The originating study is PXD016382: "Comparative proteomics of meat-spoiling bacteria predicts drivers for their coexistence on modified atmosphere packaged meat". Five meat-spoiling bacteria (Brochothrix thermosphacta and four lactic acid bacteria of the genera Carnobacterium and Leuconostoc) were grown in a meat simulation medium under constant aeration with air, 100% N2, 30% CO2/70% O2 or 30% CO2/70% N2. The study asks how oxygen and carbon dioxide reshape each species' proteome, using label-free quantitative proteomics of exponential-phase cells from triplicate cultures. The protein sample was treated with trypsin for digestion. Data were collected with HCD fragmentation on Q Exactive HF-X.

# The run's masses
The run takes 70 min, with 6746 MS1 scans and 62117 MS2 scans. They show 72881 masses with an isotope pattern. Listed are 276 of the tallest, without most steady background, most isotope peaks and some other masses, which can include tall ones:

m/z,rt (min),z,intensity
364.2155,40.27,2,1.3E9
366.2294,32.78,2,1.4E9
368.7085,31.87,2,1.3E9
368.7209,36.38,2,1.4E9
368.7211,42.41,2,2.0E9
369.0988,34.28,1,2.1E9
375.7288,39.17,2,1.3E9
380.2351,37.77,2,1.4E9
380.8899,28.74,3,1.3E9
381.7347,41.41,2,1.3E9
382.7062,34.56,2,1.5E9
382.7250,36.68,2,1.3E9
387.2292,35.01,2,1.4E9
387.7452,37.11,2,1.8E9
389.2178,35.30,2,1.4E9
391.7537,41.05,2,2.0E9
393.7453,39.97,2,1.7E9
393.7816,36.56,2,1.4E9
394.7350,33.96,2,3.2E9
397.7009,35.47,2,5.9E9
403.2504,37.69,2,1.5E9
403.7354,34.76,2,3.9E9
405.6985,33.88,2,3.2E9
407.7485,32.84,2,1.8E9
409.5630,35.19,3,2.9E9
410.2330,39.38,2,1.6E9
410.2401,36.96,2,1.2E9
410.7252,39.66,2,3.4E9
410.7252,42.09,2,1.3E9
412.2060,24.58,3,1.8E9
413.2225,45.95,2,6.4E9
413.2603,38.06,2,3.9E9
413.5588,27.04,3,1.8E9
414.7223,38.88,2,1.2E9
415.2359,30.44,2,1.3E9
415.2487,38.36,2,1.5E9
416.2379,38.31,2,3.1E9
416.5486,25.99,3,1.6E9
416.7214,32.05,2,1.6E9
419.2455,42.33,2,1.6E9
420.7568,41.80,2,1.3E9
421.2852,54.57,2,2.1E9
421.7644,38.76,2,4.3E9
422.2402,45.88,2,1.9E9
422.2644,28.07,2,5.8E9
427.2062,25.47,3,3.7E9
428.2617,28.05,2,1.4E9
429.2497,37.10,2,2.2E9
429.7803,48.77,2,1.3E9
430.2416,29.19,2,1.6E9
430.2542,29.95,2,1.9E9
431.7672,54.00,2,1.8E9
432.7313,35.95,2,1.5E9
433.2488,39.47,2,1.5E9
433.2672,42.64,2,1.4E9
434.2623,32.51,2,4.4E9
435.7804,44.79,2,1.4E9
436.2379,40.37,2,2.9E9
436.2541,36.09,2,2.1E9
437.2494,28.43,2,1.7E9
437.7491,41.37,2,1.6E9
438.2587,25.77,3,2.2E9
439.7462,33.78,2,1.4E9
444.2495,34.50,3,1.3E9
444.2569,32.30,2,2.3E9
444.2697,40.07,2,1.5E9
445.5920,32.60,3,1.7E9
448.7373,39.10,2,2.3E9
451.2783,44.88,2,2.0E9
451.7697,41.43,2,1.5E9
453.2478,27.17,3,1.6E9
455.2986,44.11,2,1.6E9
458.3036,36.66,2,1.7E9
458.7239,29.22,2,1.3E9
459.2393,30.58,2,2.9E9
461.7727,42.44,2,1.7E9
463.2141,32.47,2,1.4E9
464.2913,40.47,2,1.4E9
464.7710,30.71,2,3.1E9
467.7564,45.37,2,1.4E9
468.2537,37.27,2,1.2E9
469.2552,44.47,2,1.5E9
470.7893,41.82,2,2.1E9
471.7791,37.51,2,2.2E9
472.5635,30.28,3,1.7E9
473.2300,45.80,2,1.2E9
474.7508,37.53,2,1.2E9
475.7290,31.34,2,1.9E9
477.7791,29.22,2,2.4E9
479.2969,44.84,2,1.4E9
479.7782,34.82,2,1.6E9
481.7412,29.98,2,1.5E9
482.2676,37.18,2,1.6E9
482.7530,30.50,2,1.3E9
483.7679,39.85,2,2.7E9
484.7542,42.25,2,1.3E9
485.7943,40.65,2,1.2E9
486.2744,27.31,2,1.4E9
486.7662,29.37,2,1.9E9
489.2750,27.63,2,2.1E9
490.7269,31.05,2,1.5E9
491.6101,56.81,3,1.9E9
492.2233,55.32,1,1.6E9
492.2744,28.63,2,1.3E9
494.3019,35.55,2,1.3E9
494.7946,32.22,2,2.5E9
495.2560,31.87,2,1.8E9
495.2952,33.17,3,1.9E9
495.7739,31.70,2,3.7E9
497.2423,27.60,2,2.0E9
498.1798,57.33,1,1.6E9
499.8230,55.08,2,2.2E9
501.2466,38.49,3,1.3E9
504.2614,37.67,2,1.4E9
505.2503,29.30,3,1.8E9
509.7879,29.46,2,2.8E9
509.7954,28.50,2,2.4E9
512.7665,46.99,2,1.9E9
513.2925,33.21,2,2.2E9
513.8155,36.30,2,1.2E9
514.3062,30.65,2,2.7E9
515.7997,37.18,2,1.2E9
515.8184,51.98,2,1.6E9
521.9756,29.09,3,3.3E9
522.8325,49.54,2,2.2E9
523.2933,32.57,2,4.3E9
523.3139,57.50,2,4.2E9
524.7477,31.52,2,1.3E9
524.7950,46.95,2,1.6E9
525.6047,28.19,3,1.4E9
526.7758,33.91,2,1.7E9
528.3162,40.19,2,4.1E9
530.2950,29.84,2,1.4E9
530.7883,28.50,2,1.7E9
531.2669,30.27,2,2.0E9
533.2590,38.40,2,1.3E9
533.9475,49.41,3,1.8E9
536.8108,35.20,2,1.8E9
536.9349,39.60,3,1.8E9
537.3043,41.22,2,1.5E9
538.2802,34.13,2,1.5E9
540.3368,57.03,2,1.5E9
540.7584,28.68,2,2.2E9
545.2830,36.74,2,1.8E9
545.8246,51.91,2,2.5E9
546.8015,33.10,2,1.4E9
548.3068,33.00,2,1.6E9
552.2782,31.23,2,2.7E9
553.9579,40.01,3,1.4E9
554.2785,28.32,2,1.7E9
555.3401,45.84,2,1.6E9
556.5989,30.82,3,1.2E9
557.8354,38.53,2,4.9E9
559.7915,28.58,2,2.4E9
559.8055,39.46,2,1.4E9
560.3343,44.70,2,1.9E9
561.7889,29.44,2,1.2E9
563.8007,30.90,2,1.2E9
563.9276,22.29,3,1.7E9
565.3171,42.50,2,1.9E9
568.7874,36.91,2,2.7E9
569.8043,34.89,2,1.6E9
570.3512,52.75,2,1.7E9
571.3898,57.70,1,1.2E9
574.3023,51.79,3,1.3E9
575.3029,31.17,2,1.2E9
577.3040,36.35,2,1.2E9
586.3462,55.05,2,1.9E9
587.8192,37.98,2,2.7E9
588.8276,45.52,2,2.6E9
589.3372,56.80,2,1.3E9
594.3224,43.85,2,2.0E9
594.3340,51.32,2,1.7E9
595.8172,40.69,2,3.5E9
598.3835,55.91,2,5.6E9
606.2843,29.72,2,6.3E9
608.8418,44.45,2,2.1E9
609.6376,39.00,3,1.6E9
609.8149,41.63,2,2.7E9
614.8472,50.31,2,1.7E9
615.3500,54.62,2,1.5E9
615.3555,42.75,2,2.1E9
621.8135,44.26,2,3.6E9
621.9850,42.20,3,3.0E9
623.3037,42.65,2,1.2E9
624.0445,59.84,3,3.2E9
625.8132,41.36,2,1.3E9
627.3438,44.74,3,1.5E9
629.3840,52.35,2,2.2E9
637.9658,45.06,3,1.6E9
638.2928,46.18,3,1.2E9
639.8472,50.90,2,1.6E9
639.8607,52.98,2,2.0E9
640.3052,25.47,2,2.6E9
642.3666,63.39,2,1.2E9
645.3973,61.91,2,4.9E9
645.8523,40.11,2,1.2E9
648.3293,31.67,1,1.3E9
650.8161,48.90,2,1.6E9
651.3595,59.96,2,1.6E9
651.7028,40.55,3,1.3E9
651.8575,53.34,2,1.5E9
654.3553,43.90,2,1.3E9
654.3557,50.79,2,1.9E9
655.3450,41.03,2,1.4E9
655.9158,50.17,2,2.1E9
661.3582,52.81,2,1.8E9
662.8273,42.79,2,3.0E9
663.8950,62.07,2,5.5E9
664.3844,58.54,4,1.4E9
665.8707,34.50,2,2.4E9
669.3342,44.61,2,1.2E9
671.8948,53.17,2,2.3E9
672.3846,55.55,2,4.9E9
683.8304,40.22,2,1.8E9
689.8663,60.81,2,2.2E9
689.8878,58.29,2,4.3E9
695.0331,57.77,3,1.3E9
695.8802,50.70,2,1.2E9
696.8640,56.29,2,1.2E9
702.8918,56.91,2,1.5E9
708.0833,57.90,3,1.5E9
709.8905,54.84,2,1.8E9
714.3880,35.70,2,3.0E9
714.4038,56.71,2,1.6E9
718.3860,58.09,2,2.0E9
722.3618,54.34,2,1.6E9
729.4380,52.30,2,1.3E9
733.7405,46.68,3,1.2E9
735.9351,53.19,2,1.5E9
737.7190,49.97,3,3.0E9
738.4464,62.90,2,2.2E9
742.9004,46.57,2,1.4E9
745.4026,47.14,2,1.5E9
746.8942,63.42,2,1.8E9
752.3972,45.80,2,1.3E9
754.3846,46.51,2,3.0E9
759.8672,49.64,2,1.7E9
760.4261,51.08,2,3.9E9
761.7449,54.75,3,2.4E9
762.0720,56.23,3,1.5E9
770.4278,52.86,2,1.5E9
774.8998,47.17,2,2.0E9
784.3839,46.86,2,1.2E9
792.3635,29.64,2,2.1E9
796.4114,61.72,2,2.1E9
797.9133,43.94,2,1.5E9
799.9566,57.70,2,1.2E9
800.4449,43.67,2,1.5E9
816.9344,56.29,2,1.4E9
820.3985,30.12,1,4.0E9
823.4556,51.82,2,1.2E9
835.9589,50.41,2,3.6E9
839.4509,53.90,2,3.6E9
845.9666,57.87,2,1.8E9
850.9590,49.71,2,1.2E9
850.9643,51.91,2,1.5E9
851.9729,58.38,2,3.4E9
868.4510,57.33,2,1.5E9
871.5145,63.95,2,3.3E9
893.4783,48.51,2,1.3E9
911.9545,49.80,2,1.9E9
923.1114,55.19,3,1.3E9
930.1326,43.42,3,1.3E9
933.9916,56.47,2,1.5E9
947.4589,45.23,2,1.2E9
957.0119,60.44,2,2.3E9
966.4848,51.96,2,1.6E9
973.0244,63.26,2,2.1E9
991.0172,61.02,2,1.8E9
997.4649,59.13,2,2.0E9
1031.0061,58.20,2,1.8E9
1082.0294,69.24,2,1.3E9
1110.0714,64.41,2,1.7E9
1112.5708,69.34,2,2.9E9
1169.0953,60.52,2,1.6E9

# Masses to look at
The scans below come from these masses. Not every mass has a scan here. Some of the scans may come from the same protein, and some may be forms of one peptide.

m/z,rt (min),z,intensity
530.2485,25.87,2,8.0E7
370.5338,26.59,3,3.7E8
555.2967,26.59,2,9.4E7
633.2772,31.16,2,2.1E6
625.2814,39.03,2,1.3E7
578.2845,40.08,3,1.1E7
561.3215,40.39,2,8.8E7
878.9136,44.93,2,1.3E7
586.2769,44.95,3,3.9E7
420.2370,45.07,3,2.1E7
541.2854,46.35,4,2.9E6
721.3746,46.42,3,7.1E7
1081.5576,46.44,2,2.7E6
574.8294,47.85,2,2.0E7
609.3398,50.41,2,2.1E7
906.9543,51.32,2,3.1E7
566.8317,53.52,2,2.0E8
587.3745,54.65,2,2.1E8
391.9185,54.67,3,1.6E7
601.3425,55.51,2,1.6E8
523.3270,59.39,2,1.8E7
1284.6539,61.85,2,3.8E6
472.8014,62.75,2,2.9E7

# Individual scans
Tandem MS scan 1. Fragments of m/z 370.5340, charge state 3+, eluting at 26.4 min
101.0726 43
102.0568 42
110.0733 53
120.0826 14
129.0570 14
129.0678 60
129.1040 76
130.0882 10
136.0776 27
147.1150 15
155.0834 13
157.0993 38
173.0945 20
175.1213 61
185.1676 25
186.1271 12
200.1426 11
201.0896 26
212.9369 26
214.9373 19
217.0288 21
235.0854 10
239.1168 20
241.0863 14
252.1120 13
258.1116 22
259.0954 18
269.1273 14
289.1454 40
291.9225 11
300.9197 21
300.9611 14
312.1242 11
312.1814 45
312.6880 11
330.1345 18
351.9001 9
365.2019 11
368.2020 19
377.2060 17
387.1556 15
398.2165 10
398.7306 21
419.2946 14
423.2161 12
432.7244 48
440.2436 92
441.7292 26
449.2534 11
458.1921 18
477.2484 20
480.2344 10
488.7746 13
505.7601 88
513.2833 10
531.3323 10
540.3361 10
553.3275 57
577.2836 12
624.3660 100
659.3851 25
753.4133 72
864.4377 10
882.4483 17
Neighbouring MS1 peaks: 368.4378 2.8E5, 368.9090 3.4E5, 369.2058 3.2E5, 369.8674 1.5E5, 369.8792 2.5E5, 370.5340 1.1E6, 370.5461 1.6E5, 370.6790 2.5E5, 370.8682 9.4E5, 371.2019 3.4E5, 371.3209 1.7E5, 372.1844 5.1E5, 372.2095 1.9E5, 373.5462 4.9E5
Labelled peaks:
Q immonium	101.0726
E immonium	102.0568
H immonium	110.0733
int(GA)	129.0678
a2	129.1040
b2	157.0993
int(AE-CO)	173.0945
y1	175.1213
a3	200.1426
int(AE)	201.0896
int(EE-H2O)	241.0863
int(GAE)	258.1116
int(EE)	259.0954
int(AEE-H2O)	312.1242
y2	312.1814
y5 2+	312.6880
int(AEE)	330.1345
y6-H2O 2+	368.2020
y6 2+	377.2060
int(GAEE)	387.1556
y3-NH3	423.2161
y7-H2O 2+	432.7244
y3	440.2436
y7 2+	441.7292
y8 2+	477.2484
y9 2+	505.7601
y4	553.3275
y5	624.3660
y6	753.4133
y7-H2O	864.4377
y7	882.4483
Call: VGAEEAIQHR
P(correct): 99%
From: D-alanine aminotransferase (dat, A0A7Z8CYZ4)

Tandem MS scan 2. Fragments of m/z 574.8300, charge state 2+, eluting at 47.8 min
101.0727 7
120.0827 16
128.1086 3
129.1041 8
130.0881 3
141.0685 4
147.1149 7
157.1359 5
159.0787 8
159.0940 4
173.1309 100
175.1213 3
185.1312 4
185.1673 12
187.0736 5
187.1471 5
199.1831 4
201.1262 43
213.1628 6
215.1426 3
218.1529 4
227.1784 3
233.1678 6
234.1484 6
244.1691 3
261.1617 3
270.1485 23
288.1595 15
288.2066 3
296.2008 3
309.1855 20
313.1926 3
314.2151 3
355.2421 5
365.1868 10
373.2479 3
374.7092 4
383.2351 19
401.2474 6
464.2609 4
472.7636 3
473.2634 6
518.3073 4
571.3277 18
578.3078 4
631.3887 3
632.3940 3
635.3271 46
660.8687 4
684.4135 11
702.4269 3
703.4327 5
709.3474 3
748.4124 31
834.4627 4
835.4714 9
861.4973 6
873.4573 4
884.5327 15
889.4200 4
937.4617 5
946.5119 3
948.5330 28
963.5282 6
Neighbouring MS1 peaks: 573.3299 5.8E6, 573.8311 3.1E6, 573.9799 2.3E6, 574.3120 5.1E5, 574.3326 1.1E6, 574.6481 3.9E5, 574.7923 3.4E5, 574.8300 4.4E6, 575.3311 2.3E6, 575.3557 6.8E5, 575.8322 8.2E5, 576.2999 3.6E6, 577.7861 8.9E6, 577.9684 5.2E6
Labelled peaks:
y1-H2O	129.1041
y1-NH3	130.0881
y1	147.1149
a2	173.1309
int(LL-CO)	199.1831
b2	201.1262
y2	218.1529
int(LL)	227.1784
b3-H2O	270.1485
b3	288.1595
y3	365.1868
a4	373.2479
y7 2+	374.7092
b4-H2O	383.2351
b4	401.2474
y4	464.2609
y6-CH4SO	571.3277
y5	578.3078
y6	635.3271
y7-CH4SO	684.4135
y7	748.4124
y8	861.4973
y9-CH4SO	884.5327
y9	948.5330
Call: SISLLGNVM[Oxidation]AK
P(correct): 99%
From: D-alanine aminotransferase (dat, A0A7Z8CYZ4)

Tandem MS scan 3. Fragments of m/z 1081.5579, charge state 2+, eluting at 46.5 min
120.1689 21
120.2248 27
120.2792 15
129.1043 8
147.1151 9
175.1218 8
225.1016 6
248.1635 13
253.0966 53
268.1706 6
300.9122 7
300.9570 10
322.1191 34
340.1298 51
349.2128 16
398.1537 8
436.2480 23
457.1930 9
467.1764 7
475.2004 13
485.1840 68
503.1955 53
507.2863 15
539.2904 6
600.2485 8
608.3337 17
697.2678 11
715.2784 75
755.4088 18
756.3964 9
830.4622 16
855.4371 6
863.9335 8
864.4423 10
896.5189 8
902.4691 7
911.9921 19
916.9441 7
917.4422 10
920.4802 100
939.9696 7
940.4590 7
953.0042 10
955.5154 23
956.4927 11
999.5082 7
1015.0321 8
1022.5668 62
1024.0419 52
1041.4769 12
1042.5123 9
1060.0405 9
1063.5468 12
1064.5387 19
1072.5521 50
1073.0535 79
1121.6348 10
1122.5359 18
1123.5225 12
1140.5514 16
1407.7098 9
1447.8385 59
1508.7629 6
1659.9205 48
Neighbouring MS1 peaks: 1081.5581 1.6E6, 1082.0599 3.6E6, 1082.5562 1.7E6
Labelled peaks:
y1-H2O	129.1043
y1	147.1151
a2	225.1016
y2	248.1635
b2	253.0966
int(VPA)	268.1706
b3-H2O	322.1191
b3	340.1298
y3	349.2128
y4	436.2480
a4	475.2004
b4-H2O	485.1840
b4	503.1955
y5	507.2863
int(PDPTK)	539.2904
b5	600.2485
y6	608.3337
b6-H2O	697.2678
b6	715.2784
y7	755.4088
y16 2+	830.4622
b16 2+	863.9335
b16 2+ isotope	864.4423
y17 2+	911.9921
y18 2+	955.5154
y19-H2O 2+	1015.0321
y10	1022.5668
y19 2+	1024.0419
b9	1041.4769
precursor-H2O 2+	1072.5521
precursor-NH3 2+	1073.0535
y11	1121.6348
b10-H2O	1122.5359
b10-NH3	1123.5225
b10	1140.5514
b13	1407.7098
y14	1447.8385
y16	1659.9205
Call: DHSYPDPTKVPAVFTASTTK
P(correct): 99%
From: D-alanine aminotransferase (dat, A0A7Z8CYZ4)

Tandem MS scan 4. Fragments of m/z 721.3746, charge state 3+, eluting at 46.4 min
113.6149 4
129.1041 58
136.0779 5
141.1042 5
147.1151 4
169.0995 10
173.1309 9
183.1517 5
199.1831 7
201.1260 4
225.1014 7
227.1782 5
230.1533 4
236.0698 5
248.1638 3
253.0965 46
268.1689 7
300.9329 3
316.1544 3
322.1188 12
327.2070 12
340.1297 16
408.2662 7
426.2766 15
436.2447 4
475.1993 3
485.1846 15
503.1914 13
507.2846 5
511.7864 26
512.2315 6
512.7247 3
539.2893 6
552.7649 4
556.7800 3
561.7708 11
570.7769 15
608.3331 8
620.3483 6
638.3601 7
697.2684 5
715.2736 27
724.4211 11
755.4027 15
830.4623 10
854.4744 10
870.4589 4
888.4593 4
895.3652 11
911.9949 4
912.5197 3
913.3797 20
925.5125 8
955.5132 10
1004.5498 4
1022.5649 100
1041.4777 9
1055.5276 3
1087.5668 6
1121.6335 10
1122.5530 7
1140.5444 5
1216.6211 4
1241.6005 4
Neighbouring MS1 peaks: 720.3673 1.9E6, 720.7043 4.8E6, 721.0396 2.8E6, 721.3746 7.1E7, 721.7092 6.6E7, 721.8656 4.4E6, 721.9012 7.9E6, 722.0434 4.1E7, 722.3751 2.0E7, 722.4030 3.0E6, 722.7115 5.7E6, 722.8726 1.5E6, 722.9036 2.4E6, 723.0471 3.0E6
Same neutral mass as scan 3, in a different charge state and at about the same time. The peaks in common include that scan's y5, y6, y7, y10, y11, y16 2+, y17 2+ and y18 2+.
Labelled peaks:
y1-H2O	129.1041
Y immonium	136.0779
int(PA-CO)	141.1042
y1	147.1151
int(PA)	169.0995
a2	225.1014
y2-H2O	230.1533
y2	248.1638
b2	253.0965
int(VPA)	268.1689
b3-H2O	322.1188
int(PTK)	327.2070
b3	340.1297
int(PTKV)	426.2766
y4	436.2447
a4	475.1993
b4-H2O	485.1846
b4	503.1914
y5	507.2846
y10 2+	511.7864
b9-H2O 2+	512.2315
b9-NH3 2+	512.7247
int(PDPTK)	539.2893
b10-H2O 2+	561.7708
b10 2+	570.7769
y6	608.3331
int(PDPTKV)	638.3601
b6-H2O	697.2684
b6	715.2736
y14 2+	724.4211
y7	755.4027
y16 2+	830.4623
y8	854.4744
b8-H2O	895.3652
y17 2+	911.9949
b8	913.3797
y9	925.5125
y18 2+	955.5132
y10-H2O	1004.5498
y10	1022.5649
b9	1041.4777
y11	1121.6335
b10	1140.5444
Call: DHSYPDPTKVPAVFTASTTK
P(correct): 99%
From: D-alanine aminotransferase (dat, A0A7Z8CYZ4)

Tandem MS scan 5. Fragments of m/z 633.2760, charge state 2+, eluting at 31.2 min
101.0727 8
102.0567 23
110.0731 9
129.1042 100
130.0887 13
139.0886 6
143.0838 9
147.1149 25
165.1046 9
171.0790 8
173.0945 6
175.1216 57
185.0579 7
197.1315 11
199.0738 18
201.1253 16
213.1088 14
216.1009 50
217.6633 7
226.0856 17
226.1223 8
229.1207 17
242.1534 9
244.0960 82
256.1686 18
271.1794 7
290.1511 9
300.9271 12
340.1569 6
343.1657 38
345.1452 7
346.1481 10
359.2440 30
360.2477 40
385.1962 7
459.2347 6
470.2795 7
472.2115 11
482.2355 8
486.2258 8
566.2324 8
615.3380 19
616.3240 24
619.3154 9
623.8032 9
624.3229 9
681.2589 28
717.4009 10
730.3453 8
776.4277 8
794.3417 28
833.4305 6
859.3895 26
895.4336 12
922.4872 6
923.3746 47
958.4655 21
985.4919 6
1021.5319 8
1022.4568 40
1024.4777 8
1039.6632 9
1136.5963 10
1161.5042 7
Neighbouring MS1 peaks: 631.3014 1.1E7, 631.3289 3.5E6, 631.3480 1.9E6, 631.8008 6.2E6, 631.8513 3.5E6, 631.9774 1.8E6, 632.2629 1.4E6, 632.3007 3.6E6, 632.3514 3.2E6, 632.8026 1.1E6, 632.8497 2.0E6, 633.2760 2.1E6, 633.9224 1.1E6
Labelled peaks:
E immonium	102.0567
y1	175.1216
a2	216.1009
b2-H2O	226.0856
b2	244.0960
y2	290.1511
b3	343.1657
b4	472.2115
y4	566.2324
y5	681.2589
y6-CH4SO	730.3453
y6	794.3417
y7-CH4SO	859.3895
y8-CH4SO	958.4655
y8	1022.4568
Call: NEVEIDM[Oxidation]EDR
P(correct): 99%
From: D-alanine aminotransferase (dat, A0A7Z8CYZ4)

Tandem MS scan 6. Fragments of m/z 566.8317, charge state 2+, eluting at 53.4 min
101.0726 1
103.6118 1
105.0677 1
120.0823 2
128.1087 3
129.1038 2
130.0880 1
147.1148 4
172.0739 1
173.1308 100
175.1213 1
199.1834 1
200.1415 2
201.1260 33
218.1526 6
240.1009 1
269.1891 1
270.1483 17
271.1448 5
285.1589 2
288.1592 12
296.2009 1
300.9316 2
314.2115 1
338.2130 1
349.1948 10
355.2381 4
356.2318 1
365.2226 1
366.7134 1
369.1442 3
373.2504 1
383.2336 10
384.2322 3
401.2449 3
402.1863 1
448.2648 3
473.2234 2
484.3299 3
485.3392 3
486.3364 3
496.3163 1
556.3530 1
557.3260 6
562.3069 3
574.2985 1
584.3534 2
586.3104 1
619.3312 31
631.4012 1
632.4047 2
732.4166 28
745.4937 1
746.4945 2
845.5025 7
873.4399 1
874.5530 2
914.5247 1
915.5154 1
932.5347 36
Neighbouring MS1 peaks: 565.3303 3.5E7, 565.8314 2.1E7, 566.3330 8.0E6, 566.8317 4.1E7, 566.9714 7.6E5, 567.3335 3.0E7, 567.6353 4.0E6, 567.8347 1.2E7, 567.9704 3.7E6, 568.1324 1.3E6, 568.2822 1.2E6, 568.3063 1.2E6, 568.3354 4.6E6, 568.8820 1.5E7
Compared with scan 2, the neutral mass is about 16.00 Da lighter. Recurring here: that scan's b2, b3, b4, y1 and y2. Moved by the same mass: that scan's y3 to 349.1948, y4 to 448.2648, y5 to 562.3069, y6 to 619.3312, y7 to 732.4166.
Labelled peaks:
y1-H2O	129.1038
y1-NH3	130.0880
y1	147.1148
int(GN)	172.0739
a2	173.1308
y2-H2O	200.1415
b2	201.1260
y2	218.1526
b3-H2O	270.1483
int(GNV)	271.1448
int(LGN)	285.1589
b3	288.1592
int(ISL-H2O)	296.2009
int(ISL)	314.2115
y3	349.1948
y7 2+	366.7134
a4	373.2504
b4-H2O	383.2336
int(LGNV)	384.2322
b4	401.2449
int(GNVM)	402.1863
y4	448.2648
b5-H2O	496.3163
y5	562.3069
y6	619.3312
y7	732.4166
y8	845.5025
y9-H2O	914.5247
b9	915.5154
y9	932.5347
Call: SISLLGNVMAK
P(correct): 99%
From: D-alanine aminotransferase (dat, A0A7Z8CYZ4)

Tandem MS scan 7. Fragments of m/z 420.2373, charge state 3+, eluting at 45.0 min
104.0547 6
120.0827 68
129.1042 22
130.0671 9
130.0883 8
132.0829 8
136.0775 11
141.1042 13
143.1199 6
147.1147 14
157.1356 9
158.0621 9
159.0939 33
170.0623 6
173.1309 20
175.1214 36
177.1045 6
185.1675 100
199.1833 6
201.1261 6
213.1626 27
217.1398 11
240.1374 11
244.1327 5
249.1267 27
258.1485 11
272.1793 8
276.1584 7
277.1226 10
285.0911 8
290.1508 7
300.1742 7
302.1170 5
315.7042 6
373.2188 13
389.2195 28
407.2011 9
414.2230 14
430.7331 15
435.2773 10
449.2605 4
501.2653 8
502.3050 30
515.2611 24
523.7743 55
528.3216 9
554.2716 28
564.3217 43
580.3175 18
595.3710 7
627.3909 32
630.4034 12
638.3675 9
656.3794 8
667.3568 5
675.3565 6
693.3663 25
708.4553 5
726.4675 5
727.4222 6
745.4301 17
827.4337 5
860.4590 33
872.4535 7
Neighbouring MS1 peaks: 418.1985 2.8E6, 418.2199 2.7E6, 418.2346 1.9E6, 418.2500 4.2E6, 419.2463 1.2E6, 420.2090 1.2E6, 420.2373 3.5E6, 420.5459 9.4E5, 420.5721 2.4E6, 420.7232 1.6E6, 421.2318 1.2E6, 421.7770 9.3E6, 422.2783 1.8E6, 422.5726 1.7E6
Labelled peaks:
W immonium	159.0939
y1	175.1214
a2	185.1675
b2	213.1626
int(DK)	244.1327
int(LW-CO)	272.1793
y2	290.1508
int(LW)	300.1742
int(WD)	302.1170
y5 2+	315.7042
y6 2+	373.2188
y3	389.2195
y7 2+	430.7331
y4	502.3050
y8-NH3 2+	515.2611
y8 2+	523.7743
y9 2+	580.3175
y5	630.4034
y6-H2O	727.4222
y6	745.4301
y7	860.4590
Call: VLWDDKIVDR
P(correct): 99%
From: D-alanine aminotransferase (dat, A0A7Z8CYZ4)

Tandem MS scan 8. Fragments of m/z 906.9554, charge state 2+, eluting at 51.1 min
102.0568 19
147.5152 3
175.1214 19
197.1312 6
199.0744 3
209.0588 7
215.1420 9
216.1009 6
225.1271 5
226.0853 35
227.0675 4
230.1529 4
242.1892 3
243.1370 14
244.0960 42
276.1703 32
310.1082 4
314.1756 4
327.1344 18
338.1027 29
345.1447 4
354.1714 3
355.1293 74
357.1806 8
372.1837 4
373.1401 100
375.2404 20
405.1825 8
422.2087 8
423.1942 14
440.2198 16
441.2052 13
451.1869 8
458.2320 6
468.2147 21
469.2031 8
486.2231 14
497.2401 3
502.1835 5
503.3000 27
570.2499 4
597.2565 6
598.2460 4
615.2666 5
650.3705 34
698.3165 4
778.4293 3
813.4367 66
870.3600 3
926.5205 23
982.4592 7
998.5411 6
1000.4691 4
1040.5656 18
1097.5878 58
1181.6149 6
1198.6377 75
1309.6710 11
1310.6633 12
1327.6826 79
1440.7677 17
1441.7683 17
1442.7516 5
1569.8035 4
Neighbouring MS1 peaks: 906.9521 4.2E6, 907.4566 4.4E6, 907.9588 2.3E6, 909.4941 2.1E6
Labelled peaks:
a1	102.0568
y1	175.1214
int(EI-CO)	215.1420
a2	216.1009
int(EI-H2O)	225.1271
b2-H2O	226.0853
b2-NH3	227.0675
int(EI)	243.1370
b2	244.0960
y2	276.1703
a3	345.1447
int(EIE-H2O)	354.1714
b3-H2O	355.1293
int(NEI)	357.1806
int(EIE)	372.1837
b3	373.1401
y3	375.2404
a4	458.2320
b4-H2O	468.2147
b4-NH3	469.2031
b4	486.2231
y4	503.3000
b5-H2O	597.2565
b5-NH3	598.2460
b5	615.2666
y5	650.3705
y6	813.4367
b8-NH3	870.3600
y7	926.5205
b9-H2O	982.4592
b9	1000.4691
y8	1040.5656
y9	1097.5878
y10-NH3	1181.6149
y10	1198.6377
y11-H2O	1309.6710
y11-NH3	1310.6633
y11	1327.6826
y12	1440.7677
y12 isotope	1441.7683
y13	1569.8035
Call: ENEIETGNIYFQVTR
P(correct): 99%
From: D-alanine aminotransferase (dat, A0A7Z8CYZ4)

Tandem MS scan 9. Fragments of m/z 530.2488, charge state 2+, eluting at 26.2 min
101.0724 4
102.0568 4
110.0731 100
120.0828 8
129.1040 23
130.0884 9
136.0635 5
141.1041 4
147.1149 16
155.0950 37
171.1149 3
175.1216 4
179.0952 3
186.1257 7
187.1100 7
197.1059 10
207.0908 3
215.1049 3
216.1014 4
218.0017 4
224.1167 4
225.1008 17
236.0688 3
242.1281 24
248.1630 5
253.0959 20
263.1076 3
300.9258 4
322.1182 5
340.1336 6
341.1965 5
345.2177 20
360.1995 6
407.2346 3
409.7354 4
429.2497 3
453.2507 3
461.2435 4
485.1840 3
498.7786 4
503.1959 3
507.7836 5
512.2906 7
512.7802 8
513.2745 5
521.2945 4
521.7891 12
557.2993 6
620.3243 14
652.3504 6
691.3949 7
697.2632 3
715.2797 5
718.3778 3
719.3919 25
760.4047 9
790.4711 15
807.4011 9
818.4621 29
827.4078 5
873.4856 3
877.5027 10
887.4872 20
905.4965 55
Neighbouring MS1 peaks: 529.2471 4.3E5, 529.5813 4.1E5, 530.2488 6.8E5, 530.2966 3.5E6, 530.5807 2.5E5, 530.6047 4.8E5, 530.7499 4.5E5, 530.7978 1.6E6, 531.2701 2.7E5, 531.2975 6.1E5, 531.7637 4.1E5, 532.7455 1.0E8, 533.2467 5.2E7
Against scan 3, the neutral mass is about 1102.62 Da lighter. Shared peaks include scan 3's b2, b3, b4, b6, y1 and y2. Moved by the same mass: that scan's y14 to 345.2177 (y3 here), y16 to 557.2993 (y5 here).
Labelled peaks:
H immonium	110.0731
y1-H2O	129.1040
y1-NH3	130.0884
y1	147.1149
a2	225.1008
y2	248.1630
b2	253.0959
b3-H2O	322.1182
b3	340.1336
y3	345.2177
b4-H2O	485.1840
b4	503.1959
y5	557.2993
b6-H2O	697.2632
b6	715.2797
y7	807.4011
Call: DHSYPDPTK
P(correct): 99%
From: D-alanine aminotransferase (dat, A0A7Z8CYZ4)

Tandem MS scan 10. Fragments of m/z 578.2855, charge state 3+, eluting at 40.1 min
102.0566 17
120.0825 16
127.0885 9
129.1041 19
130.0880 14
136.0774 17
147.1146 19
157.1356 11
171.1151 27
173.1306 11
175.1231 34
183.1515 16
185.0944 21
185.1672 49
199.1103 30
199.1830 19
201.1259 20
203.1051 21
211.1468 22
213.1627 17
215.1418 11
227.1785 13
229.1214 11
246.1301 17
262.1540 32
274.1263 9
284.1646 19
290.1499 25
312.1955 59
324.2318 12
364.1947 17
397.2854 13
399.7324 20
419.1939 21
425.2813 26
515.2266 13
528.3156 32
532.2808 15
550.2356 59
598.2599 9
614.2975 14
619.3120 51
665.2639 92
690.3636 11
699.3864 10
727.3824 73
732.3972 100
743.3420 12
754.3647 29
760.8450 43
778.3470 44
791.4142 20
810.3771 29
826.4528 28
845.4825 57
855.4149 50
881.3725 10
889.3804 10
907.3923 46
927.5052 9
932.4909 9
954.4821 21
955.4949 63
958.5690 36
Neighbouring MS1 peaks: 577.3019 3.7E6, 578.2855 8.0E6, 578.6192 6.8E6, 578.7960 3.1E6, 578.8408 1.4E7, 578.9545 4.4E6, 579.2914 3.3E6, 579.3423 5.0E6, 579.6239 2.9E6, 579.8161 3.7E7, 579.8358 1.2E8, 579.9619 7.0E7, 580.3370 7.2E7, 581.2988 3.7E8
Labelled peaks:
E immonium	102.0566
y1	175.1231
a2	185.1672
b2	213.1627
y2	290.1499
b6 2+	364.1947
y3	419.1939
int(DRNE)	515.2266
y4	550.2356
y5	665.2639
a6	699.3864
b6	727.3824
y12 2+	760.8450
y6	778.3470
y13 2+	810.3771
b7	826.4528
y7-H2O	889.3804
y7	907.3923
a8	927.5052
b8	955.4949
Call: IVDRNEVEIDMEDR
P(correct): 99%
From: D-alanine aminotransferase (dat, A0A7Z8CYZ4)

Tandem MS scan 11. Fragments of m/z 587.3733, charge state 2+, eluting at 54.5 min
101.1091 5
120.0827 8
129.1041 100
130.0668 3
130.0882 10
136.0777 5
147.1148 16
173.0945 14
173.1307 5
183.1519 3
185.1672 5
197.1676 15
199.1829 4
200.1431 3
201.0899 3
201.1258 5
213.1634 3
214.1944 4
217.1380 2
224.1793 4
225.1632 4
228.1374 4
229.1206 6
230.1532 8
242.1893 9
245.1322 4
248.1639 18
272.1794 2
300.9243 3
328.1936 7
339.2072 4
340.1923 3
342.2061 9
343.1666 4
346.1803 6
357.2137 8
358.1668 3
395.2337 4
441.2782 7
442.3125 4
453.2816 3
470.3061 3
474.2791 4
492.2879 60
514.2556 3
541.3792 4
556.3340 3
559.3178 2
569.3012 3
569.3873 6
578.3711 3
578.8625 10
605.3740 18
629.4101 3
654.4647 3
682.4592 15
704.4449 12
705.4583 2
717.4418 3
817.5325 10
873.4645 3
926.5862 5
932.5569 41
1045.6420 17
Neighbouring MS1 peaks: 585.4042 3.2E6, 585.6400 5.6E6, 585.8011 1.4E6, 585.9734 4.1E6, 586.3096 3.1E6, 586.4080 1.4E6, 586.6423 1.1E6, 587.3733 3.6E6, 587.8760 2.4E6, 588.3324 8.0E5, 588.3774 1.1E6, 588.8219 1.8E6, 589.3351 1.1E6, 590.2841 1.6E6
Labelled peaks:
a1	101.1091
F immonium	120.0827
y1-H2O	129.1041
y1-NH3	130.0882
y1	147.1148
int(LV-CO)	185.1672
int(ID-CO)	201.1258
int(LV)	213.1634
a2	214.1944
int(PF-CO)	217.1380
b2-H2O	224.1793
b2-NH3	225.1632
int(ID)	229.1206
y2-H2O	230.1532
b2	242.1893
int(PF)	245.1322
y2	248.1639
int(DLV)	328.1936
b3-H2O	339.2072
b3-NH3	340.1923
int(IDL)	342.2061
int(PFT)	346.1803
y3	395.2337
int(IDLV)	441.2782
b4-NH3	453.2816
b4	470.3061
y4-H2O	474.2791
y4	492.2879
precursor-H2O 2+	578.3711
precursor-NH3 2+	578.8625
y5	605.3740
a6	654.4647
b6	682.4592
y6	704.4449
y7	817.5325
b8	926.5862
y8	932.5569
y9	1045.6420
Call: KIDLVLPFTK
P(correct): 99%
From: D-alanine aminotransferase (dat, A0A7Z8CYZ4)

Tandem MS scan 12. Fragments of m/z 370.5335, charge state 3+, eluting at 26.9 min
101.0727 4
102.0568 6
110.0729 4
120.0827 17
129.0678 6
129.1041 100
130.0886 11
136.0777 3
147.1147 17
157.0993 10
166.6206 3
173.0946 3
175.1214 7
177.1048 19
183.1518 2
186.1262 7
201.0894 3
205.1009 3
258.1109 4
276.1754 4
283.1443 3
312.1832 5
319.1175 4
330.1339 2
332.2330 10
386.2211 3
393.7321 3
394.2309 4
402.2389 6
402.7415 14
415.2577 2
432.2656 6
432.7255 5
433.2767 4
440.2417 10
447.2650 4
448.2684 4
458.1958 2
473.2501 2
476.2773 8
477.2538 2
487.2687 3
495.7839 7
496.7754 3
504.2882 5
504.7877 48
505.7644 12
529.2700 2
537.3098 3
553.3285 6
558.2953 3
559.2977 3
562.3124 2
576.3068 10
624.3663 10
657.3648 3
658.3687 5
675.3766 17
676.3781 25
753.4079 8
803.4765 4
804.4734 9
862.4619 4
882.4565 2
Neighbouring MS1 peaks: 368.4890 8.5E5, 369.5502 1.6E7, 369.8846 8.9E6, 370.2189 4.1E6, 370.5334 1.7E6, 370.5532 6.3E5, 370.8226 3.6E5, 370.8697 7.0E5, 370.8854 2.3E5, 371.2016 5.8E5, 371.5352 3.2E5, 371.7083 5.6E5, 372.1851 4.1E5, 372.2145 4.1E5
The same precursor as scan 1 and at about the same time. The peaks in common include scan 1's y2, y3, y4, y5, y6, y7, y8 2+ and y9 2+.
Labelled peaks:
Q immonium	101.0727
E immonium	102.0568
H immonium	110.0729
a2	129.1041
b2	157.0993
y1	175.1214
int(GAE)	258.1109
y2	312.1832
int(AEE)	330.1339
y7-H2O 2+	432.7255
y3	440.2417
y8 2+	477.2538
y9 2+	505.7644
y4	553.3285
y5	624.3663
y6	753.4079
y7	882.4565
Call: VGAEEAIQHR
P(correct): 99%
From: D-alanine aminotransferase (dat, A0A7Z8CYZ4)
Probably co-isolated: VGFKVEDGKK [z=3] - y1 147.1147, y3 332.2330, b4 432.2656, y4 447.2650, y5 576.3068, y6 675.3766, y7 803.4765

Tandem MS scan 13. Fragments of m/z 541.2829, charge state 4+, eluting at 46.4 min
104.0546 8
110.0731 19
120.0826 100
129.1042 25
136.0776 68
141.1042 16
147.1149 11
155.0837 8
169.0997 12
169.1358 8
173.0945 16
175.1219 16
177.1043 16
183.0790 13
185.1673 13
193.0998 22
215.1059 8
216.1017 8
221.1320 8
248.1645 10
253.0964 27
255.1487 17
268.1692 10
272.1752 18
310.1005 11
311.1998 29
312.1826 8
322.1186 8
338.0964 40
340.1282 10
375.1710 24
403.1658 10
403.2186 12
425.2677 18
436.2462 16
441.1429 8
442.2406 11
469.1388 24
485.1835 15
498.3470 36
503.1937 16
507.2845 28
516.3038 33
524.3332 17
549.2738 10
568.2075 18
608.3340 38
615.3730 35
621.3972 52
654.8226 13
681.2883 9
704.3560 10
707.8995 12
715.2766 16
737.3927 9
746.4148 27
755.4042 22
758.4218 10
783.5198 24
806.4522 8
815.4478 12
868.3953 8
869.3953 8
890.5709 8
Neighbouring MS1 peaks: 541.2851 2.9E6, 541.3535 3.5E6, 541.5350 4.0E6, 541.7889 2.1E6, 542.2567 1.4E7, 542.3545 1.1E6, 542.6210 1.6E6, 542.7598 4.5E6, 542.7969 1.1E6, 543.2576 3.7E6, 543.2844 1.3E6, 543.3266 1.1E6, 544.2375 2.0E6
Same neutral mass as scan 4, in a different charge state and at about the same time. Recurring here: scan 4's b4, b6, y1, y2, y4, y5, y6 and y7.
Labelled peaks:
H immonium	110.0731
F immonium	120.0826
y1-H2O	129.1042
Y immonium	136.0776
y1	147.1149
y2	248.1645
b2	253.0964
int(VPA)	268.1692
b3-H2O	322.1186
b3	340.1282
y4	436.2462
b4-H2O	485.1835
b4	503.1937
y5	507.2845
y6	608.3340
b12 2+	654.8226
b13 2+	704.3560
b6	715.2766
y7-H2O	737.3927
y7	755.4042
Call: DHSYPDPTKVPAVFTASTTK
P(correct): 99%
From: D-alanine aminotransferase (dat, A0A7Z8CYZ4)

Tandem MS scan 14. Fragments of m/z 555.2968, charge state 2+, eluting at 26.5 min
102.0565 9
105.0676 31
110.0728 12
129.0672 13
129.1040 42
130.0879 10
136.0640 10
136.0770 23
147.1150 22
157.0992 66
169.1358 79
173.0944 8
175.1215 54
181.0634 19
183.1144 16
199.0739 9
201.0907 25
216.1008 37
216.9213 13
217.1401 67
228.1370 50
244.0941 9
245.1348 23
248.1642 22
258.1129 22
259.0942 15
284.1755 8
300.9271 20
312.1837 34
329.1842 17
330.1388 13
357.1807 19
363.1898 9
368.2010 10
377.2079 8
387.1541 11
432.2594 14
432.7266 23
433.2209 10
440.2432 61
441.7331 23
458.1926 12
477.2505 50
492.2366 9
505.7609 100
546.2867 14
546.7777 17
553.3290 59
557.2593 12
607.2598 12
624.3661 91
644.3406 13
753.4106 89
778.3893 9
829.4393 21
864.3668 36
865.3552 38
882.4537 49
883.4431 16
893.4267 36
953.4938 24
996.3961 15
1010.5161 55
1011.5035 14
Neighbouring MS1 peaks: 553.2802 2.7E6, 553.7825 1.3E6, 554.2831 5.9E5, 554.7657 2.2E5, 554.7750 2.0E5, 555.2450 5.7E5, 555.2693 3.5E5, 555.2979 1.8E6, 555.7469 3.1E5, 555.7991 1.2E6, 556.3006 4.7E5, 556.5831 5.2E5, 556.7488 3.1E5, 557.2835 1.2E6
The same neutral mass as scan 12, at another charge and at about the same time. The peaks in common include scan 12's y2, y3, y4, y5, y6, y7, y8 2+ and y9 2+.
Labelled peaks:
E immonium	102.0565
H immonium	110.0728
int(GA)	129.0672
a2	129.1040
b2	157.0992
int(AE-CO)	173.0944
y1	175.1215
int(AE)	201.0907
b3	228.1370
int(GAE)	258.1129
int(EE)	259.0942
y2	312.1837
a4	329.1842
b4	357.1807
y6-H2O 2+	368.2010
y6 2+	377.2079
int(GAEE)	387.1541
y7-H2O 2+	432.7266
y7-NH3 2+	433.2209
y3	440.2432
y7 2+	441.7331
y8 2+	477.2505
y9 2+	505.7609
precursor-H2O 2+	546.2867
precursor-NH3 2+	546.7777
y4	553.3290
b6	557.2593
y5	624.3661
y6	753.4106
y7	882.4537
y8	953.4938
y9	1010.5161
Call: VGAEEAIQHR
P(correct): 99%
From: D-alanine aminotransferase (dat, A0A7Z8CYZ4)

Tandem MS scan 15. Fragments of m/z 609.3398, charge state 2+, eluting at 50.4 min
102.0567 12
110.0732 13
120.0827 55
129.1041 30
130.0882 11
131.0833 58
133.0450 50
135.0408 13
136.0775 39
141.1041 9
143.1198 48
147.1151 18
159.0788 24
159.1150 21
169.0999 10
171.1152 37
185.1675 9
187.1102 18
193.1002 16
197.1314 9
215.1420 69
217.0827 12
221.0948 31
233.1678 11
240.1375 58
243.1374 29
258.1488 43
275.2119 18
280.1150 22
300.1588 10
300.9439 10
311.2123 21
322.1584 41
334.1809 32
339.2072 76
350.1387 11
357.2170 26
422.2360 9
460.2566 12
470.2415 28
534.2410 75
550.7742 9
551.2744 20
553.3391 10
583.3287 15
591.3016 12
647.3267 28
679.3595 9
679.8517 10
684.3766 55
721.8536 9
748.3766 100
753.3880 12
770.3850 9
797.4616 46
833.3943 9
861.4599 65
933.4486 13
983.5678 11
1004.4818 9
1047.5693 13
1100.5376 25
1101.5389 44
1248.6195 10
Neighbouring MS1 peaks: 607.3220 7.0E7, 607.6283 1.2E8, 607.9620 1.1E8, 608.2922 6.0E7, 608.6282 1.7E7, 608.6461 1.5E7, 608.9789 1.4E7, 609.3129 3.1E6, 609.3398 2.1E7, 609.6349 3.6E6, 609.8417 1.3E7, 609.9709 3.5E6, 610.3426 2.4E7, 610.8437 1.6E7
Labelled peaks:
a2	143.1198
b2	171.1152
b3-H2O	240.1375
b3	258.1488
y2	322.1584
b4-H2O	339.2072
b4	357.2170
y4-CH4SO	470.2415
y4	534.2410
b6-H2O	553.3391
y5-CH4SO	583.3287
y5	647.3267
y6-CH4SO	684.3766
y6	748.3766
y7-CH4SO	797.4616
y7	861.4599
y9-CH4SO	983.5678
y9	1047.5693
Call: GISVITLPDM[Oxidation]R
P(correct): 99%
From: D-alanine aminotransferase (dat, A0A7Z8CYZ4)

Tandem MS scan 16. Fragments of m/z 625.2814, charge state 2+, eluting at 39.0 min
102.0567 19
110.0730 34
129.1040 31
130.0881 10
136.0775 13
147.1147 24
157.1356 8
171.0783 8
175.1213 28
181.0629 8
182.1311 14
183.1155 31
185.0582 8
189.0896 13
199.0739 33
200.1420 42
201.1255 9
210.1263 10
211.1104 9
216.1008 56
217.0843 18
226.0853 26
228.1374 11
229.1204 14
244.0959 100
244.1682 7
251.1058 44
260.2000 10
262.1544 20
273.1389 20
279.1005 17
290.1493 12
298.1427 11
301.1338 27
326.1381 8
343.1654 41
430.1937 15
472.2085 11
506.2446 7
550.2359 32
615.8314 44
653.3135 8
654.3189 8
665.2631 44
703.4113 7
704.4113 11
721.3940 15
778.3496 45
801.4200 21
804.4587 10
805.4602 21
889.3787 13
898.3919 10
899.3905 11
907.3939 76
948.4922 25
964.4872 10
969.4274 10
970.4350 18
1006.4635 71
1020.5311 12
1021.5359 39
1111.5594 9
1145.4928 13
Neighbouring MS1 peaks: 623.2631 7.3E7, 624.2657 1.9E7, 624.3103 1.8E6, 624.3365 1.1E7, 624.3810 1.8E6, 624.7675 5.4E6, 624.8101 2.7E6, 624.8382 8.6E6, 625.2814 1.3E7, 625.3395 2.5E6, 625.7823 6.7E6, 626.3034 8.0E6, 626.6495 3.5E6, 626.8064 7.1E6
Against scan 5, the neutral mass is about 15.99 Da lighter. The peaks in common include that scan's b2, b3, b4, y1 and y2. Moved by the same mass: scan 5's y4 to 550.2359, y5 to 665.2631, y6 to 778.3496, y8 to 1006.4635.
Labelled peaks:
E immonium	102.0567
y1	175.1213
a2	216.1008
b2-H2O	226.0853
b2	244.0959
y2	290.1493
b3-NH3	326.1381
b3	343.1654
b4	472.2085
y4	550.2359
y5	665.2631
y6	778.3496
y7-H2O	889.3787
y7	907.3939
y8	1006.4635
Call: NEVEIDMEDR
P(correct): 99%
From: D-alanine aminotransferase (dat, A0A7Z8CYZ4)

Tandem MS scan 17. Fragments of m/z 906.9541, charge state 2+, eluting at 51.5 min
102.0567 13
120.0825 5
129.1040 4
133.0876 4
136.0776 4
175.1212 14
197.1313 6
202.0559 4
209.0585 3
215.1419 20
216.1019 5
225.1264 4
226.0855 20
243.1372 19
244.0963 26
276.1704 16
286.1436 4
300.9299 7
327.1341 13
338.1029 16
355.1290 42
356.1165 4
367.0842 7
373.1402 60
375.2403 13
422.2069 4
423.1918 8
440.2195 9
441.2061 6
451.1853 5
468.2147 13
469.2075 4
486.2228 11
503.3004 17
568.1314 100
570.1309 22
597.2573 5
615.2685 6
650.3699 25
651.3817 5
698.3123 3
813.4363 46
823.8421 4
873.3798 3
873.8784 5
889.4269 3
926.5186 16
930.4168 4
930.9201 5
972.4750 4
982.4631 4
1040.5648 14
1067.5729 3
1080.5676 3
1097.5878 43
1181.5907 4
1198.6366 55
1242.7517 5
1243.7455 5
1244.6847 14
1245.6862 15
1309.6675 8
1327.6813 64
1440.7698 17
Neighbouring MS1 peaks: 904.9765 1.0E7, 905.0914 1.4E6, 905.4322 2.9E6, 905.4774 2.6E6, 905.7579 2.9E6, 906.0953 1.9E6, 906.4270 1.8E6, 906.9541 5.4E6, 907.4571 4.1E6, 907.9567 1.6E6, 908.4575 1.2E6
The same precursor as scan 8 and at about the same time. The peaks in common include scan 8's y5, y6, y7, y8, y9, y10, y11 and y12.
Labelled peaks:
a1	102.0567
F immonium	120.0825
Y immonium	136.0776
y1	175.1212
int(EI-CO)	215.1419
a2	216.1019
int(EI-H2O)	225.1264
b2-H2O	226.0855
int(EI)	243.1372
b2	244.0963
y2	276.1704
b3-H2O	355.1290
b3-NH3	356.1165
b3	373.1402
y3	375.2403
b4-H2O	468.2147
b4	486.2228
y4	503.3004
b5-H2O	597.2573
b5	615.2685
y5	650.3699
b6-H2O	698.3123
y6	813.4363
y7	926.5186
b9-H2O	982.4631
y8	1040.5648
y9-NH3	1080.5676
y9	1097.5878
y10	1198.6366
y11-H2O	1309.6675
y11	1327.6813
y12	1440.7698
Call: ENEIETGNIYFQVTR
P(correct): 99%
From: D-alanine aminotransferase (dat, A0A7Z8CYZ4)

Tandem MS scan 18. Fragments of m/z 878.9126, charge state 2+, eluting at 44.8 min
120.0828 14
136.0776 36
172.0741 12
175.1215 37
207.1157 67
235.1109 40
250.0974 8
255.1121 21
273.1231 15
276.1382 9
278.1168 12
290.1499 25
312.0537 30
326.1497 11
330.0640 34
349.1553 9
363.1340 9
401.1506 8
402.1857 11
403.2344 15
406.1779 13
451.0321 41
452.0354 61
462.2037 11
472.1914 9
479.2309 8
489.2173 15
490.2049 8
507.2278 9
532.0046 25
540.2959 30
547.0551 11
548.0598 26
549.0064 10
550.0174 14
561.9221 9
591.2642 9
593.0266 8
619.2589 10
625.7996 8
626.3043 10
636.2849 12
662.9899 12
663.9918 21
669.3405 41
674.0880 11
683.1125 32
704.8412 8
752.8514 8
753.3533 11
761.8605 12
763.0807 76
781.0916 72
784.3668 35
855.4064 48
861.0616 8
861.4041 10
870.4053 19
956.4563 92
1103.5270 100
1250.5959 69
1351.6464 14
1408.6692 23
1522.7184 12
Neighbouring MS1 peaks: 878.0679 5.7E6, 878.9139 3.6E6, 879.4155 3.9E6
Labelled peaks:
F immonium	120.0828
Y immonium	136.0776
int(NG)	172.0741
y1	175.1215
a2	207.1157
b2	235.1109
y2-NH3	273.1231
int(YN)	278.1168
y2	290.1499
b3	349.1553
y3	403.2344
b4	406.1779
a5	479.2309
b5-H2O	489.2173
b5-NH3	490.2049
b5	507.2278
y4	540.2959
y10 2+	625.7996
y10 2+ isotope	626.3043
b6-H2O	636.2849
y5	669.3405
y12 2+	704.8412
y13-H2O 2+	752.8514
y13-NH3 2+	753.3533
y13 2+	761.8605
y6	784.3668
y7	855.4064
precursor-NH3 2+	870.4053
y8	956.4563
y9	1103.5270
y10	1250.5959
y11	1351.6464
y12	1408.6692
y13	1522.7184
Call: AYNGTFFTADEHIDR
P(correct): 99%
From: D-alanine aminotransferase (dat, A0A7Z8CYZ4)

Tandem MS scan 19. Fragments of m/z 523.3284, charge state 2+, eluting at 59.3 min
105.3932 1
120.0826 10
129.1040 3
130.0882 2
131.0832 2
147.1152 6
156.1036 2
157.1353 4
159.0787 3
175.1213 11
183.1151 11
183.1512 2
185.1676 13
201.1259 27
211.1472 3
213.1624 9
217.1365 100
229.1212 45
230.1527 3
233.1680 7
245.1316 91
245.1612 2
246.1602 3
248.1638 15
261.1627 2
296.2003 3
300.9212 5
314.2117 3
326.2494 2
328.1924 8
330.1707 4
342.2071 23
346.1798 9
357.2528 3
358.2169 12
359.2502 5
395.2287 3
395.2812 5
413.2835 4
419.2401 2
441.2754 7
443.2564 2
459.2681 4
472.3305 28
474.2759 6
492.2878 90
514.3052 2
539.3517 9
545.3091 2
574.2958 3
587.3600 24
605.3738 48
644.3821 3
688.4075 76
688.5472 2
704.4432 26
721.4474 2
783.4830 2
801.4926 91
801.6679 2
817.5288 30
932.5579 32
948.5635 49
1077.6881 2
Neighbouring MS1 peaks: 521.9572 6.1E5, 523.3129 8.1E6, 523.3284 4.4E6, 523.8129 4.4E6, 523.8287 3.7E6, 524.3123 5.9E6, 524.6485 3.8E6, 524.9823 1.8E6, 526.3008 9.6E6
Relative to scan 11, the neutral mass is about 128.09 Da lighter. Shared peaks include that scan's y1, y2, y4, y5, y6, y7 and y8. Shifted by that mass: that scan's b4 to 342.2071 (b3 here).
Labelled peaks:
F immonium	120.0826
y1-H2O	129.1040
y1-NH3	130.0882
y1	147.1152
a2	201.1259
b2	229.1212
y2-H2O	230.1527
y2	248.1638
a3	314.2117
int(LVL)	326.2494
int(DLV)	328.1924
b3	342.2071
int(PFT)	346.1798
a4	413.2835
b4	441.2754
y4-H2O	474.2759
y4	492.2878
y5-H2O	587.3600
y5	605.3738
y6	704.4432
y7	817.5288
y8	932.5579
Call: IDLVLPFTK
P(correct): 90%
From: D-alanine aminotransferase (dat, A0A7Z8CYZ4)
Probably co-isolated: PFITDILAR [z=2] - y1 175.1213, b2 245.1316, y2 246.1602, b3 358.2169, b4 459.2681, y4 472.3305, b5 574.2958, y6 688.4075, y7 801.4926, y8 948.5635

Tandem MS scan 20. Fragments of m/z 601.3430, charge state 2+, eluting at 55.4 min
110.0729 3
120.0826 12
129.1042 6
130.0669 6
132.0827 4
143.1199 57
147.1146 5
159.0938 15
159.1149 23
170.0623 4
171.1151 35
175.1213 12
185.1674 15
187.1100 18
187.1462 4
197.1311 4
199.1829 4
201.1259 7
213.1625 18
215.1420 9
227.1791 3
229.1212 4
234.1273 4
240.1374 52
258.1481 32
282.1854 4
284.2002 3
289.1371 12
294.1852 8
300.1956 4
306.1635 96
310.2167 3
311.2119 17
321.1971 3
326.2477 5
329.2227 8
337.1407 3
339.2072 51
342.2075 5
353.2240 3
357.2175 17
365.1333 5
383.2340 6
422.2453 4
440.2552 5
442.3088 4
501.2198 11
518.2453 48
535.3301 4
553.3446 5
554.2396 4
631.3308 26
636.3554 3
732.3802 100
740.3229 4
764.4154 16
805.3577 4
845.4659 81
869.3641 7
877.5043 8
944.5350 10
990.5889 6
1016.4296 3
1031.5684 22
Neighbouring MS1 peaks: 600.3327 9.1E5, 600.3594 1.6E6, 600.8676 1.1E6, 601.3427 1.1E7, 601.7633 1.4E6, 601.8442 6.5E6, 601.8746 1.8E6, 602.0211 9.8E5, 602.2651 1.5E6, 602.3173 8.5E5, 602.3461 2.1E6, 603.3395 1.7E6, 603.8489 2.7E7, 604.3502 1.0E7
Against scan 15, the neutral mass is about 15.99 Da lighter. Shared peaks include that scan's b2, b3 and b4. Moved by the same mass: that scan's y2 to 306.1635, y4 to 518.2453, y5 to 631.3308, y6 to 732.3802, y7 to 845.4659.
Labelled peaks:
a2	143.1199
int(SV-CO)	159.1149
b2	171.1151
y1	175.1213
int(VI-CO)	185.1674
int(SV)	187.1100
int(IT-CO)	187.1462
int(IT-H2O)	197.1311
int(IS)	201.1259
int(VI)	213.1625
int(IT)	215.1420
b3-H2O	240.1374
b3	258.1481
int(ISV-H2O)	282.1854
y2-NH3	289.1371
int(ISV)	300.1956
y2	306.1635
a4	329.2227
b4-H2O	339.2072
b4	357.2175
y4-NH3	501.2198
y4	518.2453
b6-H2O	553.3446
y5	631.3308
y6	732.3802
y7	845.4659
y8	944.5350
y9	1031.5684
Call: GISVITLPDMR
P(correct): 99%
From: D-alanine aminotransferase (dat, A0A7Z8CYZ4)

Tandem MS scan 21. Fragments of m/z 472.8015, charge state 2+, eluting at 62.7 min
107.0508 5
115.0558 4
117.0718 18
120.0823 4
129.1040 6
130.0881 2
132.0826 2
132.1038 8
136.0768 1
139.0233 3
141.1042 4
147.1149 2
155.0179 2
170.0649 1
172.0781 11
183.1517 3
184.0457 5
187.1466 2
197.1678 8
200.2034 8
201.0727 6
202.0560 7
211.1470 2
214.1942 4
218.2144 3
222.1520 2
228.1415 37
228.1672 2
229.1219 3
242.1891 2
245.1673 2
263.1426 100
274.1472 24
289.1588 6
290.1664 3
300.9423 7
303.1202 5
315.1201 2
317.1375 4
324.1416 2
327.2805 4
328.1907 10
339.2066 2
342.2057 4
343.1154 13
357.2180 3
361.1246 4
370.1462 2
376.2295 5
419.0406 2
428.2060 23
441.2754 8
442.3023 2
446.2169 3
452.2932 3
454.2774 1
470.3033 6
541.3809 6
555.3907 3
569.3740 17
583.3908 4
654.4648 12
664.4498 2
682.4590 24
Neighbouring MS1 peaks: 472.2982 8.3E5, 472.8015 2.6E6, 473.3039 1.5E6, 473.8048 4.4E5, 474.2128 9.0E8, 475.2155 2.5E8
Compared with scan 11, this peptide measures about 229.14 Da lighter. The peaks in common include that scan's b2, b4 and b6. Moved by the same mass: that scan's y4 to 263.1426 (y2 here), y5 to 376.2295 (y3 here).
Labelled peaks:
F immonium	120.0823
a2	214.1942
b2	242.1891
y2	263.1426
int(DLV)	328.1907
b3-H2O	339.2066
int(IDL)	342.2057
b3	357.2180
y3	376.2295
int(IDLV)	441.2754
b4-H2O	452.2932
b4	470.3033
a5	541.3809
b5	569.3740
a6	654.4648
b6-H2O	664.4498
b6	682.4590
Call: KIDLVLPF
P(correct): 98%
From: D-alanine aminotransferase (dat, A0A7Z8CYZ4)

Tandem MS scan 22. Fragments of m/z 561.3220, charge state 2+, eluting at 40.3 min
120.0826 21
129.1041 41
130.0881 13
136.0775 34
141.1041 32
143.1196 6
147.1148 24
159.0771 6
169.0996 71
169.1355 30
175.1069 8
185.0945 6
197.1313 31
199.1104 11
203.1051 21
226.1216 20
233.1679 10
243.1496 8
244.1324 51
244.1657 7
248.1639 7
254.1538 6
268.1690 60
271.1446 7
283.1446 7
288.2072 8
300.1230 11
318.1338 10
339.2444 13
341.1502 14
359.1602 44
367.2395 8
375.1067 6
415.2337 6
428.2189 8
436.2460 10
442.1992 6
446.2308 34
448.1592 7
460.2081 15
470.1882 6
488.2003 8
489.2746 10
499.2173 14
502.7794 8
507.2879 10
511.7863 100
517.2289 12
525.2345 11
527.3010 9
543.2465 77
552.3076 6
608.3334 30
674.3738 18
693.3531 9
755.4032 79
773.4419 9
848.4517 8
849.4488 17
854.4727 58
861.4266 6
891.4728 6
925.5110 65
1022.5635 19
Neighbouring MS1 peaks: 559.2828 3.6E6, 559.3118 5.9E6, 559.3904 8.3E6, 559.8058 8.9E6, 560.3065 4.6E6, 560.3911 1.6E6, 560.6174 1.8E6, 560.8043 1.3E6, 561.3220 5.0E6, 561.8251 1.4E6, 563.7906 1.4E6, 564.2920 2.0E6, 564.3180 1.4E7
Against scan 3, the neutral mass is about 1040.47 Da lighter. Recurring here: that scan's y1, y2, y4, y5, y6, y7 and y10. Shifted by that mass: scan 3's b13 to 367.2395 (b4 here).
Labelled peaks:
F immonium	120.0826
y1-H2O	129.1041
y1-NH3	130.0881
int(PA-CO)	141.1041
y1	147.1148
int(AS)	159.0771
int(PA)	169.0996
a2	169.1355
int(TT-H2O)	185.0945
b2	197.1313
int(TT)	203.1051
y2	248.1639
b3	268.1690
a4	339.2444
b4	367.2395
y4	436.2460
y5-H2O	489.2746
y10-H2O 2+	502.7794
y5	507.2879
y10 2+	511.7863
y6	608.3334
y7	755.4032
y8	854.4727
y9	925.5110
y10	1022.5635
Call: VPAVFTASTTK
P(correct): 99%
From: D-alanine aminotransferase (dat, A0A7Z8CYZ4)

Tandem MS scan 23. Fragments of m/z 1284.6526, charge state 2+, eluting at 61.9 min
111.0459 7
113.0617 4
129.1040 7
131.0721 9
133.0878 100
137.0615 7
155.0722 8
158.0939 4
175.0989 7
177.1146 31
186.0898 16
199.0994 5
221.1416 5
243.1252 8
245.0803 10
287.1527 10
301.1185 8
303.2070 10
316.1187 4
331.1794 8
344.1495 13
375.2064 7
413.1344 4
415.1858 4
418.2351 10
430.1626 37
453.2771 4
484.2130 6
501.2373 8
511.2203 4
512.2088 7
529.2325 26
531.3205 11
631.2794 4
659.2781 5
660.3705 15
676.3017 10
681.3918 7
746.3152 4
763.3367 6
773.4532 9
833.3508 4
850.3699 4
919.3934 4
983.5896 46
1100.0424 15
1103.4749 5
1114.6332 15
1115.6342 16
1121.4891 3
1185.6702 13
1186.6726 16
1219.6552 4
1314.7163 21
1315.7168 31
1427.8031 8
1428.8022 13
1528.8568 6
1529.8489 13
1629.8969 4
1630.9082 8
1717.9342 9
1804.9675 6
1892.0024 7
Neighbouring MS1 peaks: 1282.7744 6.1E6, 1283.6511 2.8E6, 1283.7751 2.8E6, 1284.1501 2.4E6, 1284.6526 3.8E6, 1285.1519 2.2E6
Labelled peaks:
y1-H2O	129.1040
a2	158.0939
b2	186.0898
b3	301.1185
y3	303.2070
int(ADE)	316.1187
int(DEV)	344.1495
b4-NH3	413.1344
int(ADEV)	415.1858
y4	418.2351
b4	430.1626
a5	501.2373
b5-H2O	511.2203
b5-NH3	512.2088
b5	529.2325
y5	531.3205
b6-NH3	659.2781
y6	660.3705
b6	676.3017
b7-NH3	746.3152
b7	763.3367
b8	850.3699
b9-H2O	919.3934
b11-H2O	1121.4891
Call: NADEVFSSSTTIEAM[Oxidation]PIVEIDGVK
P(correct): 90%
From: a variant or close relative of D-alanine aminotransferase (dat, A0A7Z8CYZ4)

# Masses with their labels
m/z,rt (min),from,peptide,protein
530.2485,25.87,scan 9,DHSYPDPTK,dat
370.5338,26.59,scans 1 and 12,VGAEEAIQHR,dat
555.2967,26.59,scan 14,VGAEEAIQHR,dat
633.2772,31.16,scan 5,NEVEIDM[Oxidation]EDR,dat
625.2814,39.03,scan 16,NEVEIDMEDR,dat
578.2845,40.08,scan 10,IVDRNEVEIDMEDR,dat
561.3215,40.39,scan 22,VPAVFTASTTK,dat
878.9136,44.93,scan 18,AYNGTFFTADEHIDR,dat
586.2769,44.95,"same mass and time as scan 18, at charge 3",AYNGTFFTADEHIDR,dat
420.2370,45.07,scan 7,VLWDDKIVDR,dat
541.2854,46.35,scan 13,DHSYPDPTKVPAVFTASTTK,dat
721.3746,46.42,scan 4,DHSYPDPTKVPAVFTASTTK,dat
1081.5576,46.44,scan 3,DHSYPDPTKVPAVFTASTTK,dat
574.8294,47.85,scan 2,SISLLGNVM[Oxidation]AK,dat
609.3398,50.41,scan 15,GISVITLPDM[Oxidation]R,dat
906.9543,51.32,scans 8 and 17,ENEIETGNIYFQVTR,dat
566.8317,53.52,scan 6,SISLLGNVMAK,dat
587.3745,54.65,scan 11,KIDLVLPFTK,dat
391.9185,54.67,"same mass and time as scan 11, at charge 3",KIDLVLPFTK,dat
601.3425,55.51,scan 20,GISVITLPDMR,dat
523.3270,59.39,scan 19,IDLVLPFTK,dat
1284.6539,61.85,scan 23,NADEVFSSSTTIEAM[Oxidation]PIVEIDGVK,a variant or close relative of dat
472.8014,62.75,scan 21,KIDLVLPF,dat

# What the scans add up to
- Scans 1, 2, 3, 4, 5, 6, 7, 8, 9, 10, 11, 12, 13, 14, 15, 16, 17, 18, 19, 20, 21, 22 and 23: 15 peptides of D-alanine aminotransferase (dat, A0A7Z8CYZ4) or of its close relatives.